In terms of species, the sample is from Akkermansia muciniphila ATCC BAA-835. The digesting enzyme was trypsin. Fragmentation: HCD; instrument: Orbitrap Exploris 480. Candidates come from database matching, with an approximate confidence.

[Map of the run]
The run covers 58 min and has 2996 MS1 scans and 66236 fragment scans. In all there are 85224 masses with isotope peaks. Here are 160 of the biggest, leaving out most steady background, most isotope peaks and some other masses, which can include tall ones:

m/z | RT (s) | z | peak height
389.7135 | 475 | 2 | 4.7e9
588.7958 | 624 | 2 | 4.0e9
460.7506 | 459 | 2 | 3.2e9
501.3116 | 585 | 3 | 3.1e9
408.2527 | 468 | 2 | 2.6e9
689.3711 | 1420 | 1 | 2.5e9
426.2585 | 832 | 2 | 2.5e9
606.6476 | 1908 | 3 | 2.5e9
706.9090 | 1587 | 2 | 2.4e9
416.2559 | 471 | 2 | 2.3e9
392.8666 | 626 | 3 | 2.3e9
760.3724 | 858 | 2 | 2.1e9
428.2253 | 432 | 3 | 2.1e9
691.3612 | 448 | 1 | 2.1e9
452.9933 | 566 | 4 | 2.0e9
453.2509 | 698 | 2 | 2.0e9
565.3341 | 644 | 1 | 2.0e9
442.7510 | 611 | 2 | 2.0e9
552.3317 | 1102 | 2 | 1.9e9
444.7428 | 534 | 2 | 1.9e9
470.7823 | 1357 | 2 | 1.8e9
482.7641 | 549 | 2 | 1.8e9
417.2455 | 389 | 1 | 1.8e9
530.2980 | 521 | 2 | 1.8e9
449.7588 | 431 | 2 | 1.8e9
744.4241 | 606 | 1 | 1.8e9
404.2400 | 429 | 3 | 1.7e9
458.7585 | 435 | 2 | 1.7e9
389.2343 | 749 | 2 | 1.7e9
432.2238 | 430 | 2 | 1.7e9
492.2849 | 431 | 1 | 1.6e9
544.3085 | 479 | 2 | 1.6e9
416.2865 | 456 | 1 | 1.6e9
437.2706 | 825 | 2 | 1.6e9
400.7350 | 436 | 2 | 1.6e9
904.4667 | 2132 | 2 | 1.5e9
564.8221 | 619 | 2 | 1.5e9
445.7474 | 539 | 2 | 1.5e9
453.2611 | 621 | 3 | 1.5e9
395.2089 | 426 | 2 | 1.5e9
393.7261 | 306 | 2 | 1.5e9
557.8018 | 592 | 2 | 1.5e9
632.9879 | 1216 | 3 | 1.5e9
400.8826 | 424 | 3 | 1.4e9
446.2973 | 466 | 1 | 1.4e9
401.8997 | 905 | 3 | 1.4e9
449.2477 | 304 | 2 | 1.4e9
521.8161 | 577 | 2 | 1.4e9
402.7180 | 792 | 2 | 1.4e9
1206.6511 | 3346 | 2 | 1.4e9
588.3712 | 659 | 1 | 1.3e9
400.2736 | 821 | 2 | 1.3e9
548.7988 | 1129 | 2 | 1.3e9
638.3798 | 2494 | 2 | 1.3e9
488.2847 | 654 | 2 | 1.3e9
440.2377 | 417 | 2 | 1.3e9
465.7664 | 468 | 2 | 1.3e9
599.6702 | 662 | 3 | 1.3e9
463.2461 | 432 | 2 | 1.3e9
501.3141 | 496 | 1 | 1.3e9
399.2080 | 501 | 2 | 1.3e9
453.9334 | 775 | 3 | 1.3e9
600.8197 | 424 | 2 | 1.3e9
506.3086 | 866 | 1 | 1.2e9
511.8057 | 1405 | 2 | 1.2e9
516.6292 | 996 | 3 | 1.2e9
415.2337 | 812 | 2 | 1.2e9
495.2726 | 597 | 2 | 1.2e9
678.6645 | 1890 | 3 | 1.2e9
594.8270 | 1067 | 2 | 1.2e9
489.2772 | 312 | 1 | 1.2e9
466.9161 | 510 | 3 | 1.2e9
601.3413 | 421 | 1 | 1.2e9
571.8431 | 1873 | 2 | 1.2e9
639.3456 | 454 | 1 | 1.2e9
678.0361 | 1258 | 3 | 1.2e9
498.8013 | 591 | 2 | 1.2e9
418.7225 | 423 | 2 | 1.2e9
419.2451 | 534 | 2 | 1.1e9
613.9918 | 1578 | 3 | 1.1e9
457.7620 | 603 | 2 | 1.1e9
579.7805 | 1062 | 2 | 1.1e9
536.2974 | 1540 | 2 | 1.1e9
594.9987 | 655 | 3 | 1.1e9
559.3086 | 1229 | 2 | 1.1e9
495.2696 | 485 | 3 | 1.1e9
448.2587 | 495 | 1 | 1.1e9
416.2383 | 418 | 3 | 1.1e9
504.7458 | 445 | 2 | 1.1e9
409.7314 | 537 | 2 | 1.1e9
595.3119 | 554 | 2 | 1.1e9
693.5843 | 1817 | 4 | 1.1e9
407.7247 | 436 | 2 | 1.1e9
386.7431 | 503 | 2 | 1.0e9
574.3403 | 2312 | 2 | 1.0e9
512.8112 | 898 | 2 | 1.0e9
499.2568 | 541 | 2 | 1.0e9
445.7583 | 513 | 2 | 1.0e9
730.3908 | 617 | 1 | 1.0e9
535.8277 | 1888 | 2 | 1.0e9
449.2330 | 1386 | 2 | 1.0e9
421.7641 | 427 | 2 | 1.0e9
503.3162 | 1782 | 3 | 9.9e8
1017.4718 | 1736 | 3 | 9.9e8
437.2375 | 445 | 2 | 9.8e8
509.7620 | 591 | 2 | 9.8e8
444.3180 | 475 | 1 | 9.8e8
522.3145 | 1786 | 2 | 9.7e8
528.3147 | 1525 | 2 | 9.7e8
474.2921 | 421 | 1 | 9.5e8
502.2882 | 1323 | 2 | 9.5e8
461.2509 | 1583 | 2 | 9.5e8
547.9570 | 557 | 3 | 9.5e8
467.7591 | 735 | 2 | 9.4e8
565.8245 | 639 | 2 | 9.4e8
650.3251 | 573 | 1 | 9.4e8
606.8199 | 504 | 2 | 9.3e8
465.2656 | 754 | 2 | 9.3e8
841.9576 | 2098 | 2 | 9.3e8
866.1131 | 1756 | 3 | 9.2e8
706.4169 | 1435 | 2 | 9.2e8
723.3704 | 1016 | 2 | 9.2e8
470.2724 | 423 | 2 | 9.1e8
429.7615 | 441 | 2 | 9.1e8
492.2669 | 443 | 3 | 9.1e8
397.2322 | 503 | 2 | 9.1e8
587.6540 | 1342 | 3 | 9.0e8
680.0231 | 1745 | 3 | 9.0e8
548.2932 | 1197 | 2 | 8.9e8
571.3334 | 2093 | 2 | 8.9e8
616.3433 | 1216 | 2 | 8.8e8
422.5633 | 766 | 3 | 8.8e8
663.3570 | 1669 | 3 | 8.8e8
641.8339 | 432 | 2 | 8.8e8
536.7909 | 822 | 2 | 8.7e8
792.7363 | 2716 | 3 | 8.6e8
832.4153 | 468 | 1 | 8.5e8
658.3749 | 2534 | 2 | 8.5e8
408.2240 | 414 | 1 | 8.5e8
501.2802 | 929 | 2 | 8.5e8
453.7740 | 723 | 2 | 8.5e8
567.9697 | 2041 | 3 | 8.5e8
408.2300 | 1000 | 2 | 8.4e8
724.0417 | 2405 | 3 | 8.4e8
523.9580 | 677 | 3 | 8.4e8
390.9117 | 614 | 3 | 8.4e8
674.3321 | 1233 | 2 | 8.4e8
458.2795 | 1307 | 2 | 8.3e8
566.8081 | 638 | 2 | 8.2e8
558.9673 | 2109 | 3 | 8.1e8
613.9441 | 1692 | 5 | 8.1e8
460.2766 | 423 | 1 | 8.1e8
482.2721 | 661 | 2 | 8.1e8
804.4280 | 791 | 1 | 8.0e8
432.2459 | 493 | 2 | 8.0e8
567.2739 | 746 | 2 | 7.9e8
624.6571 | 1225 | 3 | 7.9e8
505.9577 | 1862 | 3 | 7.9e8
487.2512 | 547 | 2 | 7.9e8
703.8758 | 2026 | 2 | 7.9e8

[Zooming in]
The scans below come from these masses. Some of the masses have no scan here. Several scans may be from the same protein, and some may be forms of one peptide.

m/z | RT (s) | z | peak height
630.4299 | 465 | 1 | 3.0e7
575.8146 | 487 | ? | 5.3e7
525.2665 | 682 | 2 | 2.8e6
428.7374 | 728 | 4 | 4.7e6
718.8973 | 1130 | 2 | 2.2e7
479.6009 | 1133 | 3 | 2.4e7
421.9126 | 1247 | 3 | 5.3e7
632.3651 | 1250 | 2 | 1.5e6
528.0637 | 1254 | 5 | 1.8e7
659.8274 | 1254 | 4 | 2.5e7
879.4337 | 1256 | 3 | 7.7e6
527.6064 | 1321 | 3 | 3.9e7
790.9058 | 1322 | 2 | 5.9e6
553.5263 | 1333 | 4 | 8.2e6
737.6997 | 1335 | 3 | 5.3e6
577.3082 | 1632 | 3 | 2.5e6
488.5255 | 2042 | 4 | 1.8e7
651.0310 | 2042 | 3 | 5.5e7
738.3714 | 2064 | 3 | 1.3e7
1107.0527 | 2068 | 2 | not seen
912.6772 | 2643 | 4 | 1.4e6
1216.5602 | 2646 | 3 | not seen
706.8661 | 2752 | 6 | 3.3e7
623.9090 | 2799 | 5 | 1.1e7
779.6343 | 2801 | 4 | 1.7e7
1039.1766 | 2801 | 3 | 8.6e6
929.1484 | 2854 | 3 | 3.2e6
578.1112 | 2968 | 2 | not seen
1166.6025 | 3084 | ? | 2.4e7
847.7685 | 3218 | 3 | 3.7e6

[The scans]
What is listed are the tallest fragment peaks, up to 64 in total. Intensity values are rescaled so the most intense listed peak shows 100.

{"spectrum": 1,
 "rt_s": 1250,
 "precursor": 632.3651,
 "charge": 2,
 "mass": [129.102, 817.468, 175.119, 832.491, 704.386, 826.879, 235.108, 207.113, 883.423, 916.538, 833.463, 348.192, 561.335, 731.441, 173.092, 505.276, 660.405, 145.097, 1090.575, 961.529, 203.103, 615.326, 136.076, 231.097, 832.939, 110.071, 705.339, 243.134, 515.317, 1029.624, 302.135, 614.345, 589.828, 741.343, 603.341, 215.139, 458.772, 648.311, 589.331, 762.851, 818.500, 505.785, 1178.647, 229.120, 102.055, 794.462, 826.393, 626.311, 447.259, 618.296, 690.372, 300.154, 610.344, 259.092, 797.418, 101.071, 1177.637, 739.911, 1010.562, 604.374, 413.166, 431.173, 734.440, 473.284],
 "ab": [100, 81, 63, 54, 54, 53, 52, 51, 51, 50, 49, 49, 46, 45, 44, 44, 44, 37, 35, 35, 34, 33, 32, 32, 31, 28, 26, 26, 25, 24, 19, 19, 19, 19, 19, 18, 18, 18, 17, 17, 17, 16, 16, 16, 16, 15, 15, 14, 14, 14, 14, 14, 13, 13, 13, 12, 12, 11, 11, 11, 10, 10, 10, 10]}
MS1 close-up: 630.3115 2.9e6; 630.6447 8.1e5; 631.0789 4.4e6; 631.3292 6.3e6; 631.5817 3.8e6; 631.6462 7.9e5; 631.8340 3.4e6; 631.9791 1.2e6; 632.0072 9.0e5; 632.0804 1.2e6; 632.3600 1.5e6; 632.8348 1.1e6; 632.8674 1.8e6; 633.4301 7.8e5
Matches: {"SFLVITHYKR": "high, 99%"}
Explained peaks: 110.07 immonium H; 136.08 immonium Y; 175.12 y1; 207.11 a2; 235.11 b2; 348.19 b3; 447.26 b4; 458.77 y7^2; 515.32 y8^2; 603.34 y4; 704.39 y5; 817.47 y6; 916.54 y7; 1029.62 y8

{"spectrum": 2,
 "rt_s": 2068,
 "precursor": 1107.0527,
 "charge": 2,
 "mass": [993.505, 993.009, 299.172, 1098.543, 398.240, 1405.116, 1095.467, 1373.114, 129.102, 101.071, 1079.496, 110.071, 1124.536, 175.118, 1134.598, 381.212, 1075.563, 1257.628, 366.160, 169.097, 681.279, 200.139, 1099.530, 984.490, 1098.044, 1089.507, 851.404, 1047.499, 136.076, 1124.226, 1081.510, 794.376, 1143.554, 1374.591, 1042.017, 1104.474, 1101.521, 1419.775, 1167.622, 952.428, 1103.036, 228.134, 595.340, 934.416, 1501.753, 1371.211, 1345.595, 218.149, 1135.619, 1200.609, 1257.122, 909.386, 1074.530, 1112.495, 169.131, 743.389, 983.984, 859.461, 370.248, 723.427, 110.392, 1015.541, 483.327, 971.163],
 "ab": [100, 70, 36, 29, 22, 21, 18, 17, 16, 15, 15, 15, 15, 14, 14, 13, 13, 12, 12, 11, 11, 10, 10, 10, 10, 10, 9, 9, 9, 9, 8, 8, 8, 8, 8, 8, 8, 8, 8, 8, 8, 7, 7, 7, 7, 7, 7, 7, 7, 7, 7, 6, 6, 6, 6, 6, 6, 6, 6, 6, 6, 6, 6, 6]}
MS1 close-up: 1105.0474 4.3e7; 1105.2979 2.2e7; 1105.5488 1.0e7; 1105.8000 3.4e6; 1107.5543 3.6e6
Matches: {"MPHGEELDAVTFYKTLYAK": "high, 99%"}
Explained peaks: 110.07 immonium H; 129.10 y1-H2O; 136.08 immonium Y; 200.14 y2-H2O; 218.15 y2; 366.16 b3; 381.21 y3; 595.34 y5; 681.28 b6; 723.43 y6; 851.40 b15-H2O^2; 909.39 b8; 983.98 y17-H2O^2; 984.49 y17-NH3^2; 993.01 y17^2; 993.51 y17^2 M+1; 1079.50 b10; 1098.04 p-H2O^2; 1098.54 p-NH3^2; 1134.60 y9; 1419.78 y12

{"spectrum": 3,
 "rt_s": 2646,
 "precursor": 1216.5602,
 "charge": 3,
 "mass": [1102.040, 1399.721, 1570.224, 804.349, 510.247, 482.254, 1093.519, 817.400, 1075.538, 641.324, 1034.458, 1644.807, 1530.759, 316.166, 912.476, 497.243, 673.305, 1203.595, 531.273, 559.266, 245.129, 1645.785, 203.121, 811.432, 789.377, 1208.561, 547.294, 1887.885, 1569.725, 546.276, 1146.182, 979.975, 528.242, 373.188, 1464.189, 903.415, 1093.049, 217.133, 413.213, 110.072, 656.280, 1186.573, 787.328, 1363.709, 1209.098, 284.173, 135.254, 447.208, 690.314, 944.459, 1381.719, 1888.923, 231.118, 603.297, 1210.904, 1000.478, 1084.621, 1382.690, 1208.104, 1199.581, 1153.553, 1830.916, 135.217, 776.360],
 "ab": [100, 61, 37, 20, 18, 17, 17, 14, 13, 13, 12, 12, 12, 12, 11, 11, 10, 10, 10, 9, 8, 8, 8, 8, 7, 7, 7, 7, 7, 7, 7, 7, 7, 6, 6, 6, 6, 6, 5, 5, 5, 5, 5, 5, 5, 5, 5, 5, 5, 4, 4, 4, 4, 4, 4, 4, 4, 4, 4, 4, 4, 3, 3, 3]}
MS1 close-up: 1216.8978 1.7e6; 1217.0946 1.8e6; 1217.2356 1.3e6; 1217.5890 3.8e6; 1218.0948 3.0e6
Matches: {"VLCGHPDYEVTEGEAWLDGQNLLDMSIDERSR": "low, 60%"}
Explained peaks: 110.07 immonium H; 245.13 y2-NH3; 316.17 b3; 373.19 b4; 482.25 a5; 497.24 y8^2; 510.25 b5; 547.29 y4; 817.40 y14^2; 1203.60 y10-H2O; 1208.56 y21-H2O^2; 1210.90 p-NH3^3; 1569.73 y27^2
Another precursor seems to contribute: MVPFAGWNMPVQYTGILDEHK, charge 2, m/z 1217.09; its peaks: 231.12 b2; 284.17 y2; 413.21 y3; 528.24 y4; 546.28 b5; 603.30 b6; 641.32 y5; 789.38 b7; 811.43 y7; 903.42 b8; 912.48 y8; 1034.46 b9; 1075.54 y9; 1399.72 y12; 1530.76 y13; 1644.81 y14

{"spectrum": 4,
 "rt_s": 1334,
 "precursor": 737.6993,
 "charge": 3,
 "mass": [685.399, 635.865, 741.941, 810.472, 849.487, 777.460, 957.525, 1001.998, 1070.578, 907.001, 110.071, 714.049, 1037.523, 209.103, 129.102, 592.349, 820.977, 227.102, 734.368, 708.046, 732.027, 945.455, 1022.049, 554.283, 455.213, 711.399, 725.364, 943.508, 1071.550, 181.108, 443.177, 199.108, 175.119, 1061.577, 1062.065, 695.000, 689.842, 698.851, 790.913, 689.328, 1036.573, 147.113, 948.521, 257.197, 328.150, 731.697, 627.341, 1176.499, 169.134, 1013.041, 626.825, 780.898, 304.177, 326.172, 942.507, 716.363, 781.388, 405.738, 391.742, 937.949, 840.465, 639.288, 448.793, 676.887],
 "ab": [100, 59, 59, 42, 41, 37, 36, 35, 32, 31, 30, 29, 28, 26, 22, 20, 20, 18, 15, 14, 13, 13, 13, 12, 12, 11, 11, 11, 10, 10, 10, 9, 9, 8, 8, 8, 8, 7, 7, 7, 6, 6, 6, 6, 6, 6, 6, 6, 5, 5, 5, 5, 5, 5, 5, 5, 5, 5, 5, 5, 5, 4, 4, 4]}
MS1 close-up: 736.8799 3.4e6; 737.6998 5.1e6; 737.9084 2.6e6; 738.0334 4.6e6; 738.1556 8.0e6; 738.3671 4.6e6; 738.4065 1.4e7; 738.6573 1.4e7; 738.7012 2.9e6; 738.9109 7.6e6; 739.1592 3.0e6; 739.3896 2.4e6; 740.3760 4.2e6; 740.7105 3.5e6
Matches: {"HALAEEERDLLERQNMEK": "fairly high, 90%"}
Explained peaks: 110.07 immonium H; 129.10 y1-H2O; 147.11 y1; 181.11 a2; 209.10 b2; 304.18 b3-H2O; 716.36 y11^2; 731.70 p-H2O^3; 732.03 p-NH3^3; 780.90 y12^2; 945.46 y15^2; 1002.00 y16^2; 1037.52 y17^2

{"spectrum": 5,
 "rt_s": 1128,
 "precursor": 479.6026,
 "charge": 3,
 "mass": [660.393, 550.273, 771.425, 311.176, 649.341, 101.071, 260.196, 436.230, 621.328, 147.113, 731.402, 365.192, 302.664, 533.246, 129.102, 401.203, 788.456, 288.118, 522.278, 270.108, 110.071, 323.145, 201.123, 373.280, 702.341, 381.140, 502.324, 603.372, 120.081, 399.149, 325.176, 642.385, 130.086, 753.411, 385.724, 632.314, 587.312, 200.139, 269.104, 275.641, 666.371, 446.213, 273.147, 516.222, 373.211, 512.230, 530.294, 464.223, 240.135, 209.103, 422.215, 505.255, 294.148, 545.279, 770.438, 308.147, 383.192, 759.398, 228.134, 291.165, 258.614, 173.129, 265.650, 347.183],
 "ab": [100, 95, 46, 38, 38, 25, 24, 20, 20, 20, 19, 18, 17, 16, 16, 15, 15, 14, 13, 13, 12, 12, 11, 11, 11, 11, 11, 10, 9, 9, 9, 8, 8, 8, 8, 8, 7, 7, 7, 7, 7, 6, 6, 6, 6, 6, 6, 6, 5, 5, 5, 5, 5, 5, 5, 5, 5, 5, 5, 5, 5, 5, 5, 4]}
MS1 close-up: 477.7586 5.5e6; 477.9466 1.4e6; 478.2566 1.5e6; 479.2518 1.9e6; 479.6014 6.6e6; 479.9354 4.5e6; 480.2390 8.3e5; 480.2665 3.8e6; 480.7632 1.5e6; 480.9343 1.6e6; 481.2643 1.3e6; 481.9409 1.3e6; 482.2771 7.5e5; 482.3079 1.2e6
Matches: {"NLHANVQGTEILK": "high, 99%"}
Explained peaks: 101.07 immonium Q; 110.07 immonium H; 129.10 y1-H2O; 130.09 y1-NH3; 147.11 y1; 200.14 a2; 209.10 internal HA; 228.13 b2; 260.20 y2; 270.11 internal GTE-H2O; 275.64 b5^2; 288.12 internal GTE; 323.15 internal HAN; 325.18 b6^2; 347.18 b3-H2O; 365.19 b3; 373.28 y3; 385.72 y7-H2O^2; 401.20 internal GTEI; 422.22 internal HANV; 436.23 b4; 502.32 y4; 522.28 a5; 533.25 b5-NH3; 550.27 b5; 603.37 y5; 632.31 b6-NH3; 642.39 y6-H2O; 649.34 b6; 660.39 y6; 759.40 b7-H2O; 770.44 y7-H2O; 771.43 y7-NH3; 788.46 y7
Another precursor seems to contribute: MHPAIAIDGPAASGK, charge 3, m/z 479.25; its peaks: 269.10 b2; 291.17 y3; 530.29 y6; 587.31 y7; 702.34 y8

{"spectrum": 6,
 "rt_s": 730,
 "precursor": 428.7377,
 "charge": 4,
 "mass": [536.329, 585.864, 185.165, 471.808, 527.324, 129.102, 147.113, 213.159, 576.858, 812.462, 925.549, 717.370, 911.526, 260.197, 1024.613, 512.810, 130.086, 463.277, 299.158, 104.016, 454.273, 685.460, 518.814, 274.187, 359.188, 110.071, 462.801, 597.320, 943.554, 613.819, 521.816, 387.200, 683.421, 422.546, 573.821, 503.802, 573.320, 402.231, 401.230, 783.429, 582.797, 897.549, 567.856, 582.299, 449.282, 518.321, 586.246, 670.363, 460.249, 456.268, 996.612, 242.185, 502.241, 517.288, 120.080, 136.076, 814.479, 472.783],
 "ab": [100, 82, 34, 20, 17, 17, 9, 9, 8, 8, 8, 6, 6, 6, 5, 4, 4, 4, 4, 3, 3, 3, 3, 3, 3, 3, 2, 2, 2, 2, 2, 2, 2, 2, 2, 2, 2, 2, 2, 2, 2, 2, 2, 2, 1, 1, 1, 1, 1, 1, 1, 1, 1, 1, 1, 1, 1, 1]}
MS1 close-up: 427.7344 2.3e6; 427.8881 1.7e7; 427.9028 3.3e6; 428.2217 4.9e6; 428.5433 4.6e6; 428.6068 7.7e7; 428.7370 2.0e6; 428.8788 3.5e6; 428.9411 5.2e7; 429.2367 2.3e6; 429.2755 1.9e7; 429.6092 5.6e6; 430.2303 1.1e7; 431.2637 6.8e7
Matches: {"KTCLDRGGSPSPPRLK": "low, 45%"}
Explained peaks: 129.10 y1-H2O; 130.09 y1-NH3; 147.11 y1; 242.19 y2-H2O; 260.20 y2; 359.19 b6^2; 717.37 b6

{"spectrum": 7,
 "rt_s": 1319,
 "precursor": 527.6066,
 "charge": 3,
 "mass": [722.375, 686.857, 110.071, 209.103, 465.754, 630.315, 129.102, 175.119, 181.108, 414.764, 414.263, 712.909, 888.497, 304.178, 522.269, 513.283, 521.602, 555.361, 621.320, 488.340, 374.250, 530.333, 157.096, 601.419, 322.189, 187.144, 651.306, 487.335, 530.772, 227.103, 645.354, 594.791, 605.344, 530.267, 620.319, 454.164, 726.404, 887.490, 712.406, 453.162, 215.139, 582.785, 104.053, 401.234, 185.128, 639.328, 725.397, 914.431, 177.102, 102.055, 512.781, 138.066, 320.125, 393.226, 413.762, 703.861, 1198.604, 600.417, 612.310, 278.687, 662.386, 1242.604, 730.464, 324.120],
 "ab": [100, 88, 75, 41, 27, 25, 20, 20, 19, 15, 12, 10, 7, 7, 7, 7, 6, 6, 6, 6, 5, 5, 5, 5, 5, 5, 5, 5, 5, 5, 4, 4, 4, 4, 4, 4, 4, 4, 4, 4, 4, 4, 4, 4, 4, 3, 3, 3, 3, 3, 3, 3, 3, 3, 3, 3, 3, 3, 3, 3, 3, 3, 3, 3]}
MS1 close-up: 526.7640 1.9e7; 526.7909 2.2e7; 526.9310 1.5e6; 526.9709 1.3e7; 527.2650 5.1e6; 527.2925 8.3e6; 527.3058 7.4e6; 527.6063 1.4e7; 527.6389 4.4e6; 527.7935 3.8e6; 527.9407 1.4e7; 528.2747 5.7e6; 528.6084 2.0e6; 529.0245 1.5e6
Relative to scan 4, the neutral mass is about 630.28 Da lighter. The peaks in common include scan 4's b2. Moved by the same mass, divided by the ion's charge: that scan's y11^2 to 401.23 (y6^2 here), y12^2 to 465.75 (y7^2 here), y15^2 to 630.32 (y10^2 here), y16^2 to 686.86 (y11^2 here), y17^2 to 722.38 (y12^2 here).
Matches: {"HALAEEERDLLER": "high, 99%"}
Explained peaks: 102.06 immonium E; 110.07 immonium H; 175.12 y1; 181.11 a2; 185.13 internal AL; 209.10 b2; 304.18 b3-H2O; 322.19 b3; 393.23 b4; 401.23 y6^2; 465.75 y7^2; 521.60 p-H2O^3; 522.27 b5; 530.27 y8^2; 530.33 y4; 530.77 y8^2 M+1; 582.79 b10^2; 594.79 y9^2; 621.32 y10-H2O^2; 630.32 y10^2; 639.33 b11^2; 645.35 y5; 651.31 b6; 686.86 y11^2; 703.86 b12^2; 722.38 y12^2; 1242.60 y10-NH3

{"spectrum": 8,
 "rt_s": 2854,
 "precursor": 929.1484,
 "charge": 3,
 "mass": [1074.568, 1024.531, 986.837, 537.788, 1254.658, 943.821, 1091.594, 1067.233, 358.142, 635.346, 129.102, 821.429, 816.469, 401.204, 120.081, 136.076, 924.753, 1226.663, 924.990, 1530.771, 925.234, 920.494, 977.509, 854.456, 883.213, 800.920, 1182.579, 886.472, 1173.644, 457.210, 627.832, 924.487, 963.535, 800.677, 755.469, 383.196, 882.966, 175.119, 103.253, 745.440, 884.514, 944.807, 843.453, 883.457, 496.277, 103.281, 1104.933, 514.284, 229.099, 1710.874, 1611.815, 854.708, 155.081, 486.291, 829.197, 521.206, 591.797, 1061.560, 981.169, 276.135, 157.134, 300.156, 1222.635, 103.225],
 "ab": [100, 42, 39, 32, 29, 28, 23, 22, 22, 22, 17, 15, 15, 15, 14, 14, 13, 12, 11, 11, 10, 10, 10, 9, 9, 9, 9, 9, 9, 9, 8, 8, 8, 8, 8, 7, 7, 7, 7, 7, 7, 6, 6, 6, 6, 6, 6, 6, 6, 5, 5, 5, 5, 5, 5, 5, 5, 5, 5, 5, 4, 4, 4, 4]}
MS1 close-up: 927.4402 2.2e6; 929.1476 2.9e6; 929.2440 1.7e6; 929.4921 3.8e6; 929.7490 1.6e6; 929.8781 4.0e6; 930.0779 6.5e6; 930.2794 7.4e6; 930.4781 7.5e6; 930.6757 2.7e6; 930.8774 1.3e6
Matches: {"SRAGLFLAFQYPMEVPGVSNANFLR at M+1": "fairly high, 90%"}
Explained peaks: 120.08 immonium F; 136.08 immonium Y; 155.08 internal PG; 175.12 y1; 229.10 internal PM; 276.14 internal FQ; 358.14 internal PME; 457.21 internal PMEV; 521.21 internal YPME; 537.79 y10^2; 627.83 b11^2; 745.44 b7; 816.47 b8; 821.43 y7; 920.49 y8; 963.54 b9; 977.51 y9; 1074.57 y10; 1091.59 b10; 1173.64 y11; 1226.66 a11; 1254.66 b11; 1530.77 y14; 1611.82 b14; 1710.87 b15

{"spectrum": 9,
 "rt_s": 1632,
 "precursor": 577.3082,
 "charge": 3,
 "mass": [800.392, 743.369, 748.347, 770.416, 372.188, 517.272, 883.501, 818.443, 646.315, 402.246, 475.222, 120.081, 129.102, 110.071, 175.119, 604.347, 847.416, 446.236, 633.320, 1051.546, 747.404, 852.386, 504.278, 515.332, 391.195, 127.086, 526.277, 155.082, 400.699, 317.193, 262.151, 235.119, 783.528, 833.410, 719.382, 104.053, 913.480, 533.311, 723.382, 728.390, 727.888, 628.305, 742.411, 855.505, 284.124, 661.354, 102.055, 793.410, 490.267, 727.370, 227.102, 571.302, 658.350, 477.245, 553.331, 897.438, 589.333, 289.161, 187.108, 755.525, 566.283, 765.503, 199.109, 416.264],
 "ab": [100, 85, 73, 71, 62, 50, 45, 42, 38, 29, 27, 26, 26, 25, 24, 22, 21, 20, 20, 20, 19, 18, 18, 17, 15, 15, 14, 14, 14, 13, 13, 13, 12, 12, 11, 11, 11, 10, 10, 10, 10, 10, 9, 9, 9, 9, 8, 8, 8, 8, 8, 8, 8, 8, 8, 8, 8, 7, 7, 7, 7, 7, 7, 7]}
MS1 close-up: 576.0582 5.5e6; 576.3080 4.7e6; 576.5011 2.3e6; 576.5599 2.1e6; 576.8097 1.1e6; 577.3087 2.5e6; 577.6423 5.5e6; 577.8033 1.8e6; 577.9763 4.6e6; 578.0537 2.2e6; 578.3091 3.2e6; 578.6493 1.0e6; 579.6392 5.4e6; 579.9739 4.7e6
Matches: {"IVRTGGGELVDELESR": "high, 99%"}
Explained peaks: 102.06 immonium E; 175.12 y1; 262.15 y2; 391.20 y3; 504.28 y4; 571.30 p-H2O^3; 633.32 y5; 661.35 b13-H2O^2; 748.35 y6; 770.42 b8; 847.42 y7; 855.51 a9; 883.50 b9
Another precursor seems to contribute: KGQYVFMNTRPVEDQLINR, charge 4, m/z 577.80; its peaks: 289.16 y2; 402.25 y3; 477.25 b4; 515.33 y4; 723.38 b6

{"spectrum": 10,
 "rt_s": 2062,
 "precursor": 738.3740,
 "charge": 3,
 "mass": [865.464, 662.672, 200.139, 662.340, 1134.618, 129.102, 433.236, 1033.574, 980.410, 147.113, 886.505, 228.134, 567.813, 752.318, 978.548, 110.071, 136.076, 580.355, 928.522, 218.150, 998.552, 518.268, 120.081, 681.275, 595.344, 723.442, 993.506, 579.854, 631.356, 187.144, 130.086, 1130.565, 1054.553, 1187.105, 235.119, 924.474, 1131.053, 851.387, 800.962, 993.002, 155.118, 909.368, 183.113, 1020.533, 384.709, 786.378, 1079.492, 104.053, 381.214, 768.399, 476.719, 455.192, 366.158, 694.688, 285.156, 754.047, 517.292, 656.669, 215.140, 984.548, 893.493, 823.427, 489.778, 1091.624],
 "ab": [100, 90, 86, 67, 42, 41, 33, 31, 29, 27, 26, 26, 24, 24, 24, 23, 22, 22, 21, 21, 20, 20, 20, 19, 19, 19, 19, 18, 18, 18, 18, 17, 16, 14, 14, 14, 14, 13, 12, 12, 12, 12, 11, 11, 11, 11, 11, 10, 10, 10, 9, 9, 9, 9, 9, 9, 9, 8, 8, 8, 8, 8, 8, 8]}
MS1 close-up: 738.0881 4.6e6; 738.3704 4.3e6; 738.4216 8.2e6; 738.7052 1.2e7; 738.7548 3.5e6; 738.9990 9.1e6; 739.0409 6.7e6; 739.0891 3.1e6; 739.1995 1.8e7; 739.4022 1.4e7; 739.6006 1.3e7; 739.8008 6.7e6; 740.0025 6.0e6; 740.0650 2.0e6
The same neutral mass as scan 2, in a different charge state and at about the same time. Shared peaks include scan 2's b8, b10, y2, y3, y5, y6, y9 and y17^2.
Matches: {"MPHGEELDAVTFYKTLYAK": "high, 99%"}
Explained peaks: 104.05 immonium M; 110.07 immonium H; 120.08 immonium F; 129.10 y1-H2O; 130.09 y1-NH3; 136.08 immonium Y; 147.11 y1; 200.14 y2-H2O; 218.15 y2; 366.16 b3; 381.21 y3; 455.19 b8^2; 517.29 y8^2; 567.81 y9^2; 595.34 y5; 662.34 y17^3; 662.67 y17^3 M+1; 681.28 b6; 694.69 y18^3; 723.44 y6; 851.39 b15-H2O^2; 886.51 y7; 909.37 b8; 924.47 y16^2; 980.41 b9; 993.00 y17^2; 993.51 y17^2 M+1; 1033.57 y8; 1079.49 b10; 1134.62 y9
Another precursor seems to contribute: NIGYLTDVHPKDAPGEKPSAPIADLILPHLGANTR, charge 5, m/z 739.00; its peaks: 228.13 b2; 285.16 b3; 518.27 y5; 631.36 y6; 865.46 y8; 978.55 y9

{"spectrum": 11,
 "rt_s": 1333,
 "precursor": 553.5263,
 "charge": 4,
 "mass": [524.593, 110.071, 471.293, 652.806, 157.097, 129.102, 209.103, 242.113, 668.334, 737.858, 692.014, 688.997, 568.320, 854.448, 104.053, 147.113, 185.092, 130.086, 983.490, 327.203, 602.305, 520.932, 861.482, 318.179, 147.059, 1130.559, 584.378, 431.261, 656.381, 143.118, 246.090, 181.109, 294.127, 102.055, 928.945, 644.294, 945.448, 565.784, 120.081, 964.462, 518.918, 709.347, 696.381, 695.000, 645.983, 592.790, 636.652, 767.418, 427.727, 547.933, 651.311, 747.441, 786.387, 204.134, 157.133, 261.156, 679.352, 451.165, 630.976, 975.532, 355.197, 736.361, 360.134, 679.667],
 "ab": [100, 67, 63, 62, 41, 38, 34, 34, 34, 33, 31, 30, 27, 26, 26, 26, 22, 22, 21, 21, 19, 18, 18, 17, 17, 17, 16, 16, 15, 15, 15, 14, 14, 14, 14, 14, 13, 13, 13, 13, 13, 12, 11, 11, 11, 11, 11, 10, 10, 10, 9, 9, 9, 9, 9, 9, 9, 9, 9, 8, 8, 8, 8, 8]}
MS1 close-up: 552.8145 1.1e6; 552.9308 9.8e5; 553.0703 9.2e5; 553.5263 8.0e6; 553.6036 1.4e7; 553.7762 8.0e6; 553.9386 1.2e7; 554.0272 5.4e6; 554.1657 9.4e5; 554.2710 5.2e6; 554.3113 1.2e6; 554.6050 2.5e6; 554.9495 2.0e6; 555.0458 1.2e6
Same neutral mass as scan 4, at another charge and at about the same time. Recurring here: scan 4's b2, y1 and y15^2.
Matches: {"HALAEEERDLLERQNMEK": "fairly high, 90%"}
Explained peaks: 102.06 immonium E; 104.05 immonium M; 110.07 immonium H; 129.10 y1-H2O; 130.09 y1-NH3; 147.11 y1; 181.11 a2; 209.10 b2; 520.93 y12^3; 602.31 b15^3; 645.98 b16^3; 651.31 b6; 668.33 y16^3; 689.00 b17^3; 692.01 y17^3; 945.45 y15^2
Another precursor seems to contribute: MNNYIPINK, charge 2, m/z 553.79; its peaks: 246.09 b2; 261.16 y2; 360.13 b3; 471.29 y4; 584.38 y5; 747.44 y6; 861.48 y7; 975.53 y8

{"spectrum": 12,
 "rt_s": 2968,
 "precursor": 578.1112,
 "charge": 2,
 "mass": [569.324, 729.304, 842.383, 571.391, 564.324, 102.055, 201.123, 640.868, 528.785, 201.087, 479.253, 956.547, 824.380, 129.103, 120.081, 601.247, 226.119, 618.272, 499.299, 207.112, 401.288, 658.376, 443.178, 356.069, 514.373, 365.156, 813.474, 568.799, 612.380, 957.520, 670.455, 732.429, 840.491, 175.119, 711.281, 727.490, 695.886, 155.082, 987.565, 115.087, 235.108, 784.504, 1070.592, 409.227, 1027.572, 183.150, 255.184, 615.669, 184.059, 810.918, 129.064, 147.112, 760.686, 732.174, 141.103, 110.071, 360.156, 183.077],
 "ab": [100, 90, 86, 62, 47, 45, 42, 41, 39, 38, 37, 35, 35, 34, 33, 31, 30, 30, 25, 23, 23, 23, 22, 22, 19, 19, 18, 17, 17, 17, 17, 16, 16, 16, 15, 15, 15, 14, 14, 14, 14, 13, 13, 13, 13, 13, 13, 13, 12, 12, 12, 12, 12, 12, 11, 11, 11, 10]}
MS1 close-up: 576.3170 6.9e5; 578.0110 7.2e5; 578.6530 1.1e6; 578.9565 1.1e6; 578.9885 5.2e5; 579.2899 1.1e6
Matches: unknown

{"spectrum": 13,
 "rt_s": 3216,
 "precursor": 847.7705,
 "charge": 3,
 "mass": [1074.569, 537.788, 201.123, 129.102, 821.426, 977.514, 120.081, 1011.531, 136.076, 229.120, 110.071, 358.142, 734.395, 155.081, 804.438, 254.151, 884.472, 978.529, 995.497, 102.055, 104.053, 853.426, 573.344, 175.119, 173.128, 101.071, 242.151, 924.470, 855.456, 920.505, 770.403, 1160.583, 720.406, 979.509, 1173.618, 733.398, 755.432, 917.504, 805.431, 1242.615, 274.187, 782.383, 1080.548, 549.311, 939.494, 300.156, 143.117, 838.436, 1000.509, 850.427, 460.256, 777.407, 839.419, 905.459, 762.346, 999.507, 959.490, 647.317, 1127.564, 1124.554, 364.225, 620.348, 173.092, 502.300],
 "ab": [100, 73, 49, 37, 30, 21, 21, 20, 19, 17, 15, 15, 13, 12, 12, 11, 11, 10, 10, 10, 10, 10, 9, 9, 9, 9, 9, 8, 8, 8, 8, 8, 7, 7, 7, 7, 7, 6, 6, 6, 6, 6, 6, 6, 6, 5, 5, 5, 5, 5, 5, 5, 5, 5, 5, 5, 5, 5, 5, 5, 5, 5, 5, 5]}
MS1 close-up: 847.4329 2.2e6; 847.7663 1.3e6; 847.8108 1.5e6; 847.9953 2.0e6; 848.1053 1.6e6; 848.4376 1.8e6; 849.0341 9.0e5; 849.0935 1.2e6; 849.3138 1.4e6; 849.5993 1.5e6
Matches: {"AGLFLAFQYPMEVPGVSNANFLR": "high, 99%"}
Explained peaks: 101.07 a2; 102.06 immonium E; 104.05 immonium M; 120.08 immonium F; 136.08 immonium Y; 155.08 internal PG; 175.12 y1; 201.12 internal EV-CO; 229.12 internal EV; 242.15 b3; 254.15 internal VPG; 358.14 internal PME; 460.26 internal LAFQ; 502.30 b5; 537.79 y10^2; 549.31 y4; 573.34 b6; 620.35 y5; 720.41 b7; 734.40 y6; 821.43 y7; 920.51 y8; 977.51 y9; 1011.53 b9; 1074.57 y10

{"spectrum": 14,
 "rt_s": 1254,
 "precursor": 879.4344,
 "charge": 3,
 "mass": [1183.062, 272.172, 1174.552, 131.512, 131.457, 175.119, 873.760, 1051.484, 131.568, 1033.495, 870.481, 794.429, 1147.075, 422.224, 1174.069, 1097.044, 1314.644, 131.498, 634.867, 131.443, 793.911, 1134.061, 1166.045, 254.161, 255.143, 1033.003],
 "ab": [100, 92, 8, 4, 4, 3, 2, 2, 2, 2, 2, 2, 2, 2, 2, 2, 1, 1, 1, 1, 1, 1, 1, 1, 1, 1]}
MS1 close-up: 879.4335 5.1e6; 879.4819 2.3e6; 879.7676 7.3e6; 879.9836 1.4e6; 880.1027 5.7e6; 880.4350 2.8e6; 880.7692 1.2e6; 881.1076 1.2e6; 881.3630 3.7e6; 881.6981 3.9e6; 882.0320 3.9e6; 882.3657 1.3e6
Matches: {"HALAEEERDLLERQNMEKGDPR": "low, 60%"}
Explained peaks: 175.12 y1; 254.16 y2-H2O; 255.14 y2-NH3; 272.17 y2; 873.76 p-NH3^3; 1033.00 b17^2; 1051.48 b9; 1097.04 b18^2; 1174.07 b20-H2O^2; 1174.55 b20-NH3^2; 1183.06 b20^2

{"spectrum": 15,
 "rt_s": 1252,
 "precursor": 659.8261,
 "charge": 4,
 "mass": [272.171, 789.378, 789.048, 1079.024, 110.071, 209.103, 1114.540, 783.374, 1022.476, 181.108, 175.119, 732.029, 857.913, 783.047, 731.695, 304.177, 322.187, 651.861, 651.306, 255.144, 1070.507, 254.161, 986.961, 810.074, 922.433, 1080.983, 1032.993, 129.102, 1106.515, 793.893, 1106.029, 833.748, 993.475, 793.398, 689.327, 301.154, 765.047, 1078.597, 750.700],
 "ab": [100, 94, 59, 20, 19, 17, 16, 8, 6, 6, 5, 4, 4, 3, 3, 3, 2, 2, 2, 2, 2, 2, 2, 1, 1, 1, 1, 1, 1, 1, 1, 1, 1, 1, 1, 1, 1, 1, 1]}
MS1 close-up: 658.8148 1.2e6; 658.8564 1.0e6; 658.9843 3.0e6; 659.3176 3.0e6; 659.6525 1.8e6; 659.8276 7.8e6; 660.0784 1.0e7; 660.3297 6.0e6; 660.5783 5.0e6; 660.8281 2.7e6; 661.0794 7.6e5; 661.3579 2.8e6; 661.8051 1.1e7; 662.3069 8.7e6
Compared with scan 11, this peptide measures about 425.20 Da heavier. The peaks in common include that scan's b2 and b6. Shifted by that mass, divided by the ion's charge: that scan's y16^3 to 810.07 (y20^3 here), y17^3 to 833.75 (y21^3 here).
Matches: {"HALAEEERDLLERQNMEKGDPR": "fairly high, 90%"}
Explained peaks: 110.07 immonium H; 175.12 y1; 181.11 a2; 209.10 b2; 254.16 y2-H2O; 255.14 y2-NH3; 272.17 y2; 304.18 b3-H2O; 322.19 b3; 651.31 b6; 731.70 b18^3; 732.03 b18^3 M+1; 750.70 b19^3; 789.05 b20^3; 789.38 b20^3 M+1; 810.07 y20^3; 833.75 y21^3; 1032.99 b17^2

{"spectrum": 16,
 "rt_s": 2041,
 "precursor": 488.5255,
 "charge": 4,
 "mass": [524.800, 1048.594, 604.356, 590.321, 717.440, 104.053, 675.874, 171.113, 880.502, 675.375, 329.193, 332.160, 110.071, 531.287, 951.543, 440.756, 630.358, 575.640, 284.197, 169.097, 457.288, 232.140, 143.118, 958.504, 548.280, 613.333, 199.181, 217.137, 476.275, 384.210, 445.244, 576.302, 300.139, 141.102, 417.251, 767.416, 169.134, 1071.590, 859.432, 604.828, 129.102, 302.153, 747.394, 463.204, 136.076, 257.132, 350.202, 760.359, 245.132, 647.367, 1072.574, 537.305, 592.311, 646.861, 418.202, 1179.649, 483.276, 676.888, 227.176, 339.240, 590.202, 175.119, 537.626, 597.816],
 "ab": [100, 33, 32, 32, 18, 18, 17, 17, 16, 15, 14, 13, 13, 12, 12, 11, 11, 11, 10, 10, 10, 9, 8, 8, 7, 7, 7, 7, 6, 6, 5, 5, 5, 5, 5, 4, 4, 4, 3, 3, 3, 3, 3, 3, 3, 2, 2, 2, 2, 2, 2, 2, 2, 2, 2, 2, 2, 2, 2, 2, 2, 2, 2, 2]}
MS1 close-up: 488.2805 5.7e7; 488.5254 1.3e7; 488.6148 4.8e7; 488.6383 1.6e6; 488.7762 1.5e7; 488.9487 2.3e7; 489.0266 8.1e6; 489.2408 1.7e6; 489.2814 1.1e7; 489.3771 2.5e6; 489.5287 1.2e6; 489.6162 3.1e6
Matches: {"LLDYIRPDVVHVLADGR": "high, 99%"}
Explained peaks: 110.07 immonium H; 136.08 immonium Y; 175.12 y1; 199.18 a2; 227.18 b2; 232.14 y2; 384.21 y7^2; 418.20 y4; 445.24 y12^3; 483.28 y9^2; 531.29 y5; 537.31 y14^3; 575.64 y15^3; 613.33 y16^3; 630.36 y6; 767.42 y7
Another precursor seems to contribute: IGIMPAYIFKPGR, charge 3, m/z 488.28; its peaks: 171.11 b2; 284.20 b3; 329.19 y3; 457.29 y4; 604.36 y5; 717.44 y6; 880.50 y7; 951.54 y8; 1048.59 y9

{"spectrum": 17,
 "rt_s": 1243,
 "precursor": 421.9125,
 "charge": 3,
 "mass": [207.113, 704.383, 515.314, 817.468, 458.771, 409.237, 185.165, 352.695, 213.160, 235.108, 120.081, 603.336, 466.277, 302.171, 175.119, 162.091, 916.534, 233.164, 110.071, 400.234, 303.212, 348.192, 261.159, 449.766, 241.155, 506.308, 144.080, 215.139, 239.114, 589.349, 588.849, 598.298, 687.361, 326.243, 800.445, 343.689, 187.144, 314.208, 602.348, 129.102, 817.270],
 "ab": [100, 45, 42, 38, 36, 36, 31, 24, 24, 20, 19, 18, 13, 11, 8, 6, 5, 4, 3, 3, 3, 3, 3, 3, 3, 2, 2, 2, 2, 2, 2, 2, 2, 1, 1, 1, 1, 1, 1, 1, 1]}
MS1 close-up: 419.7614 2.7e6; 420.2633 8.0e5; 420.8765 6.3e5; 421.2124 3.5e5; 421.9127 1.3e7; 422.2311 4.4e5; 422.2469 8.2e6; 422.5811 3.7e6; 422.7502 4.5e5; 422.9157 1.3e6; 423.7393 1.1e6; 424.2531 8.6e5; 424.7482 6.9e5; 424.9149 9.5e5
Same neutral mass as scan 1, in a different charge state and at about the same time. Shared peaks include that scan's b3, y1, y4, y5, y6, y7, y7^2 and y8^2.
Matches: {"SFLVITHYKR": "high, 99%"}
Explained peaks: 110.07 immonium H; 120.08 immonium F; 175.12 y1; 185.17 internal LV-CO; 187.14 internal IT-CO; 207.11 a2; 213.16 internal LV; 215.14 internal IT; 233.16 internal FL-CO; 235.11 b2; 239.11 internal TH; 261.16 internal FL; 302.17 y4^2; 303.21 y2; 314.21 internal VIT; 326.24 internal LVI; 343.69 y5-H2O^2; 348.19 b3; 352.70 y5^2; 400.23 y6-H2O^2; 409.24 y6^2; 449.77 y7-H2O^2; 458.77 y7^2; 466.28 y3; 506.31 y8-H2O^2; 515.31 y8^2; 588.85 y9^2; 589.35 y9^2 M+1; 603.34 y4; 687.36 y5-NH3; 704.38 y5; 800.45 y6-NH3; 817.47 y6; 916.53 y7

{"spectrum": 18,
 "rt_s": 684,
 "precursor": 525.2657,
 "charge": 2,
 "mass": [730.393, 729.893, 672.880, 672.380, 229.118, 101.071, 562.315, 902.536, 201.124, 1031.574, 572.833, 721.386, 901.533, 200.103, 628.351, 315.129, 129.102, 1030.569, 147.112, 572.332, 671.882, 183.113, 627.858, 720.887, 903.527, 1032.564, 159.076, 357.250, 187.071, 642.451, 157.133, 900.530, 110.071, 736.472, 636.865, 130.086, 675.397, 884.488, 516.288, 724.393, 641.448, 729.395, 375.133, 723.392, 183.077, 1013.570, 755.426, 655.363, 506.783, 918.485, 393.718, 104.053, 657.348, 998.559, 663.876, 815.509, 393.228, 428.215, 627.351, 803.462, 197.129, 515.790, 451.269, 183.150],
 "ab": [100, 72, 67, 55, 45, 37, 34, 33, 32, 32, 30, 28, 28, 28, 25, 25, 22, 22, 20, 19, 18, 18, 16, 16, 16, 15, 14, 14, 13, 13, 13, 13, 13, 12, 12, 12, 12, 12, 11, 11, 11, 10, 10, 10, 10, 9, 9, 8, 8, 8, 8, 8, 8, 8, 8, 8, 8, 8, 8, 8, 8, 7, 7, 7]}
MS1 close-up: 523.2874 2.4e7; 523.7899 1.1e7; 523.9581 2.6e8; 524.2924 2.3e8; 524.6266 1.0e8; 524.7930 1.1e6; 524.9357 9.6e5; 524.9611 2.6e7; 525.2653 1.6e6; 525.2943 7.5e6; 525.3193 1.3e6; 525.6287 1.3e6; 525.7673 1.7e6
Matches: {"MDQLGMARK": "fairly high, 90%"}
Explained peaks: 101.07 immonium Q; 104.05 immonium M; 129.10 y1-H2O; 130.09 y1-NH3; 147.11 y1; 375.13 b3; 393.72 y7-NH3^2; 562.32 y5; 675.40 y6; 803.46 y7; 918.49 y8
Another precursor seems to contribute: IDAQLESGDRKPIK, charge 3, m/z 523.96; its peaks: 229.12 b2; 357.25 y3; 428.22 b4; 641.45 y5; 900.53 y8

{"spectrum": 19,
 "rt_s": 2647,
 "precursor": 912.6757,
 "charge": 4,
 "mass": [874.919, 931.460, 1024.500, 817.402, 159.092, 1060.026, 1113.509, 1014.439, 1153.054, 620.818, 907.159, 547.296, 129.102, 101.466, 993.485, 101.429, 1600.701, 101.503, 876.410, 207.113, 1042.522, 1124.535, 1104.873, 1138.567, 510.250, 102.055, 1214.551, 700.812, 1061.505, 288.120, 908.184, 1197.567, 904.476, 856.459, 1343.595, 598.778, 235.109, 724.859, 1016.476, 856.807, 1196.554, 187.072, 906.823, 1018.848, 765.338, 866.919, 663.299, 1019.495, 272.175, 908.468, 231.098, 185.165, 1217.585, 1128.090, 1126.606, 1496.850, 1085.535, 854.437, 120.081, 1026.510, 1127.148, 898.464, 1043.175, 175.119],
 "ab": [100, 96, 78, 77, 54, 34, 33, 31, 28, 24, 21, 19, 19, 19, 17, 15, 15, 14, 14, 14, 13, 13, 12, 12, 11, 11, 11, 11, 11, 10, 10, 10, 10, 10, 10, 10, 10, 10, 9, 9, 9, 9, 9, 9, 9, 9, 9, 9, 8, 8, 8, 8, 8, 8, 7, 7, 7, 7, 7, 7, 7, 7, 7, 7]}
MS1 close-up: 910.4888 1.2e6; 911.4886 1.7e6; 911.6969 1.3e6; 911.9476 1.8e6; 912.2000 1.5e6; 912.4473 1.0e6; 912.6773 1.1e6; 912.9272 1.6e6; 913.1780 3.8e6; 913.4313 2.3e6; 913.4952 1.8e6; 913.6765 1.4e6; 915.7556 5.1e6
Matches: {"VLCGHPDYEVTEGEAWLDGQNLLDMSIDERSR": "fairly high, 90%"}
Explained peaks: 102.06 immonium E; 159.09 immonium W; 175.12 y1; 185.17 a2; 187.07 internal EG; 231.10 internal TE; 288.12 internal TEG; 510.25 b5; 547.30 y4; 598.78 b11-H2O^2; 663.30 b12-H2O^2; 700.81 b13^2; 724.86 y12^2; 765.34 b14^2; 817.40 y14^2; 874.92 y15^2; 908.18 p-H2O^4; 931.46 y16^2; 993.49 y8; 1014.44 b9; 1024.50 y17^2; 1060.03 y18^2; 1113.51 b10; 1124.54 y19^2; 1153.05 y20^2; 1196.55 b11-H2O; 1197.57 b11-H2O M+1; 1214.55 b11; 1217.59 y21^2; 1343.60 b12; 1600.70 b15

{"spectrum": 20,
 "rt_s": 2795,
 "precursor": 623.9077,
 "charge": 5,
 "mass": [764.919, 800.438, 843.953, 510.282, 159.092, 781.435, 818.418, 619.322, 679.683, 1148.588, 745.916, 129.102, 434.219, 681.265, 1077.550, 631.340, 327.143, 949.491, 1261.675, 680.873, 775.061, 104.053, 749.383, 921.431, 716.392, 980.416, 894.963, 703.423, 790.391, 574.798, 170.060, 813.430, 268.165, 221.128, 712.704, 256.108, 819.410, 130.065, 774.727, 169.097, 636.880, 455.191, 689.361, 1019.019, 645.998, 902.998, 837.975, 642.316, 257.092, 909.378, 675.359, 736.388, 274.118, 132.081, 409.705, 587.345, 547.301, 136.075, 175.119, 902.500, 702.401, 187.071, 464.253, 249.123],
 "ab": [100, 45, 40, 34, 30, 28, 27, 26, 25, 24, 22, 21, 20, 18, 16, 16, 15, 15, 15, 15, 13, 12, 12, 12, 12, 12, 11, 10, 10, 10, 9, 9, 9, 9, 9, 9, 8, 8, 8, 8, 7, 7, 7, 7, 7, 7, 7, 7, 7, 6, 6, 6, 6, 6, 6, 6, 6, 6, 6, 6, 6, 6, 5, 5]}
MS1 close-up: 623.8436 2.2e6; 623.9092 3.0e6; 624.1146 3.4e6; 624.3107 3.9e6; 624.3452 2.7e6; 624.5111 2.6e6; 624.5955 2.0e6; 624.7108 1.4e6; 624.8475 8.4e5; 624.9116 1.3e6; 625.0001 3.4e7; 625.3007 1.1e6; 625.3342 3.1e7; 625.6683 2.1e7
Relative to scan 10, this peptide measures about 902.40 Da heavier. Recurring here: scan 10's b6, b8, b8^2 and b9. Shifted by that mass, divided by the ion's charge: that scan's y9^2 to 1019.02 (y17^2 here).
Matches: {"MPHGEELDAVTFYKTLYAKMDQLGMAR": "high, 99%"}
Explained peaks: 104.05 immonium M; 136.08 immonium Y; 175.12 y1; 434.22 y4; 455.19 b8^2; 547.30 y5; 642.32 y11^2; 646.00 y16^3; 675.36 y6; 679.68 y17^3; 681.27 b6; 712.70 y18^3; 736.39 y19^3; 749.38 y13^2; 774.73 y20^3; 775.06 y20^3 M+1; 790.39 y7; 813.43 y14^2; 894.96 y15^2; 909.38 b8; 921.43 y8; 980.42 b9; 1019.02 y17^2

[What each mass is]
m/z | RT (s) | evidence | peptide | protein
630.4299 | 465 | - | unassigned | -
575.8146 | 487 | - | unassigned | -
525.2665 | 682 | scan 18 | MDQLGMARK | FeS assembly ATPase SufC (B2UNV5)
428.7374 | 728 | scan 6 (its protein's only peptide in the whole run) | KTCLDRGGSPSPPRLK (only a guess) | Glycosyl transferase family 1 domain-containing protein (A0A2N8HCA5), if the peptide is right (rests on one peptide)
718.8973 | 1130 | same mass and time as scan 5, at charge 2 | NLHANVQGTEILK | FeS assembly ATPase SufC (B2UNV5)
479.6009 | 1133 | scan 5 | NLHANVQGTEILK | FeS assembly ATPase SufC (B2UNV5)
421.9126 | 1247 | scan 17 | SFLVITHYKR | FeS assembly ATPase SufC (B2UNV5)
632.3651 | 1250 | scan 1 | SFLVITHYKR | FeS assembly ATPase SufC (B2UNV5)
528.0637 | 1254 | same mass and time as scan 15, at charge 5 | HALAEEERDLLERQNMEKGDPR | Uncharacterized protein (B2UQZ5)
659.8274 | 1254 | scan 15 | HALAEEERDLLERQNMEKGDPR | Uncharacterized protein (B2UQZ5)
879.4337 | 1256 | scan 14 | HALAEEERDLLERQNMEKGDPR (uncertain) | Uncharacterized protein (B2UQZ5), if the peptide is right
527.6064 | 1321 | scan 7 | HALAEEERDLLER | Uncharacterized protein (B2UQZ5)
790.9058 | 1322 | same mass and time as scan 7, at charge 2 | HALAEEERDLLER | Uncharacterized protein (B2UQZ5)
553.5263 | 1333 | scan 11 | HALAEEERDLLERQNMEK | Uncharacterized protein (B2UQZ5)
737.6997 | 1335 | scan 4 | HALAEEERDLLERQNMEK | Uncharacterized protein (B2UQZ5)
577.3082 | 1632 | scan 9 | IVRTGGGELVDELESR | FeS assembly ATPase SufC (B2UNV5)
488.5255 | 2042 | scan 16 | LLDYIRPDVVHVLADGR | FeS assembly ATPase SufC (B2UNV5)
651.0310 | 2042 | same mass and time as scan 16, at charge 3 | LLDYIRPDVVHVLADGR | FeS assembly ATPase SufC (B2UNV5)
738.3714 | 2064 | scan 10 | MPHGEELDAVTFYKTLYAK | FeS assembly ATPase SufC (B2UNV5)
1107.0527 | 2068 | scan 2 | MPHGEELDAVTFYKTLYAK | FeS assembly ATPase SufC (B2UNV5)
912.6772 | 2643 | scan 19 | VLCGHPDYEVTEGEAWLDGQNLLDMSIDERSR | FeS assembly ATPase SufC (B2UNV5)
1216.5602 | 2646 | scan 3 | VLCGHPDYEVTEGEAWLDGQNLLDMSIDERSR (uncertain) | FeS assembly ATPase SufC (B2UNV5), if the peptide is right
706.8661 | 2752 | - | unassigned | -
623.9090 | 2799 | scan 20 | MPHGEELDAVTFYKTLYAKMDQLGMAR | FeS assembly ATPase SufC (B2UNV5)
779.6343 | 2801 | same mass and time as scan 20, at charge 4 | MPHGEELDAVTFYKTLYAKMDQLGMAR | FeS assembly ATPase SufC (B2UNV5)
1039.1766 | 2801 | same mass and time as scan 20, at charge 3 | MPHGEELDAVTFYKTLYAKMDQLGMAR | FeS assembly ATPase SufC (B2UNV5)
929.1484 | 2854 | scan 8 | SRAGLFLAFQYPMEVPGVSNANFLR at M+1 | FeS assembly ATPase SufC (B2UNV5)
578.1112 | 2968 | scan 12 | unassigned | -
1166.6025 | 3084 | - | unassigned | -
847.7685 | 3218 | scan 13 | AGLFLAFQYPMEVPGVSNANFLR | FeS assembly ATPase SufC (B2UNV5)

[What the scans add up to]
- Scans 1, 2, 5, 8, 9, 10, 13, 16, 17, 18, 19 and 20: 10 peptides of FeS assembly ATPase SufC (Amuc_0487, B2UNV5). These scans cover residues 7-19, 47-101, 108-135 and 196-238 of its 252 residues. Scan 3 may belong here too.
- Scans 4, 7, 11 and 15: 3 peptides of Uncharacterized protein (Amuc_1054, B2UQZ5). These scans cover residues 98-119 of its 249 residues. Scan 14 may belong here too.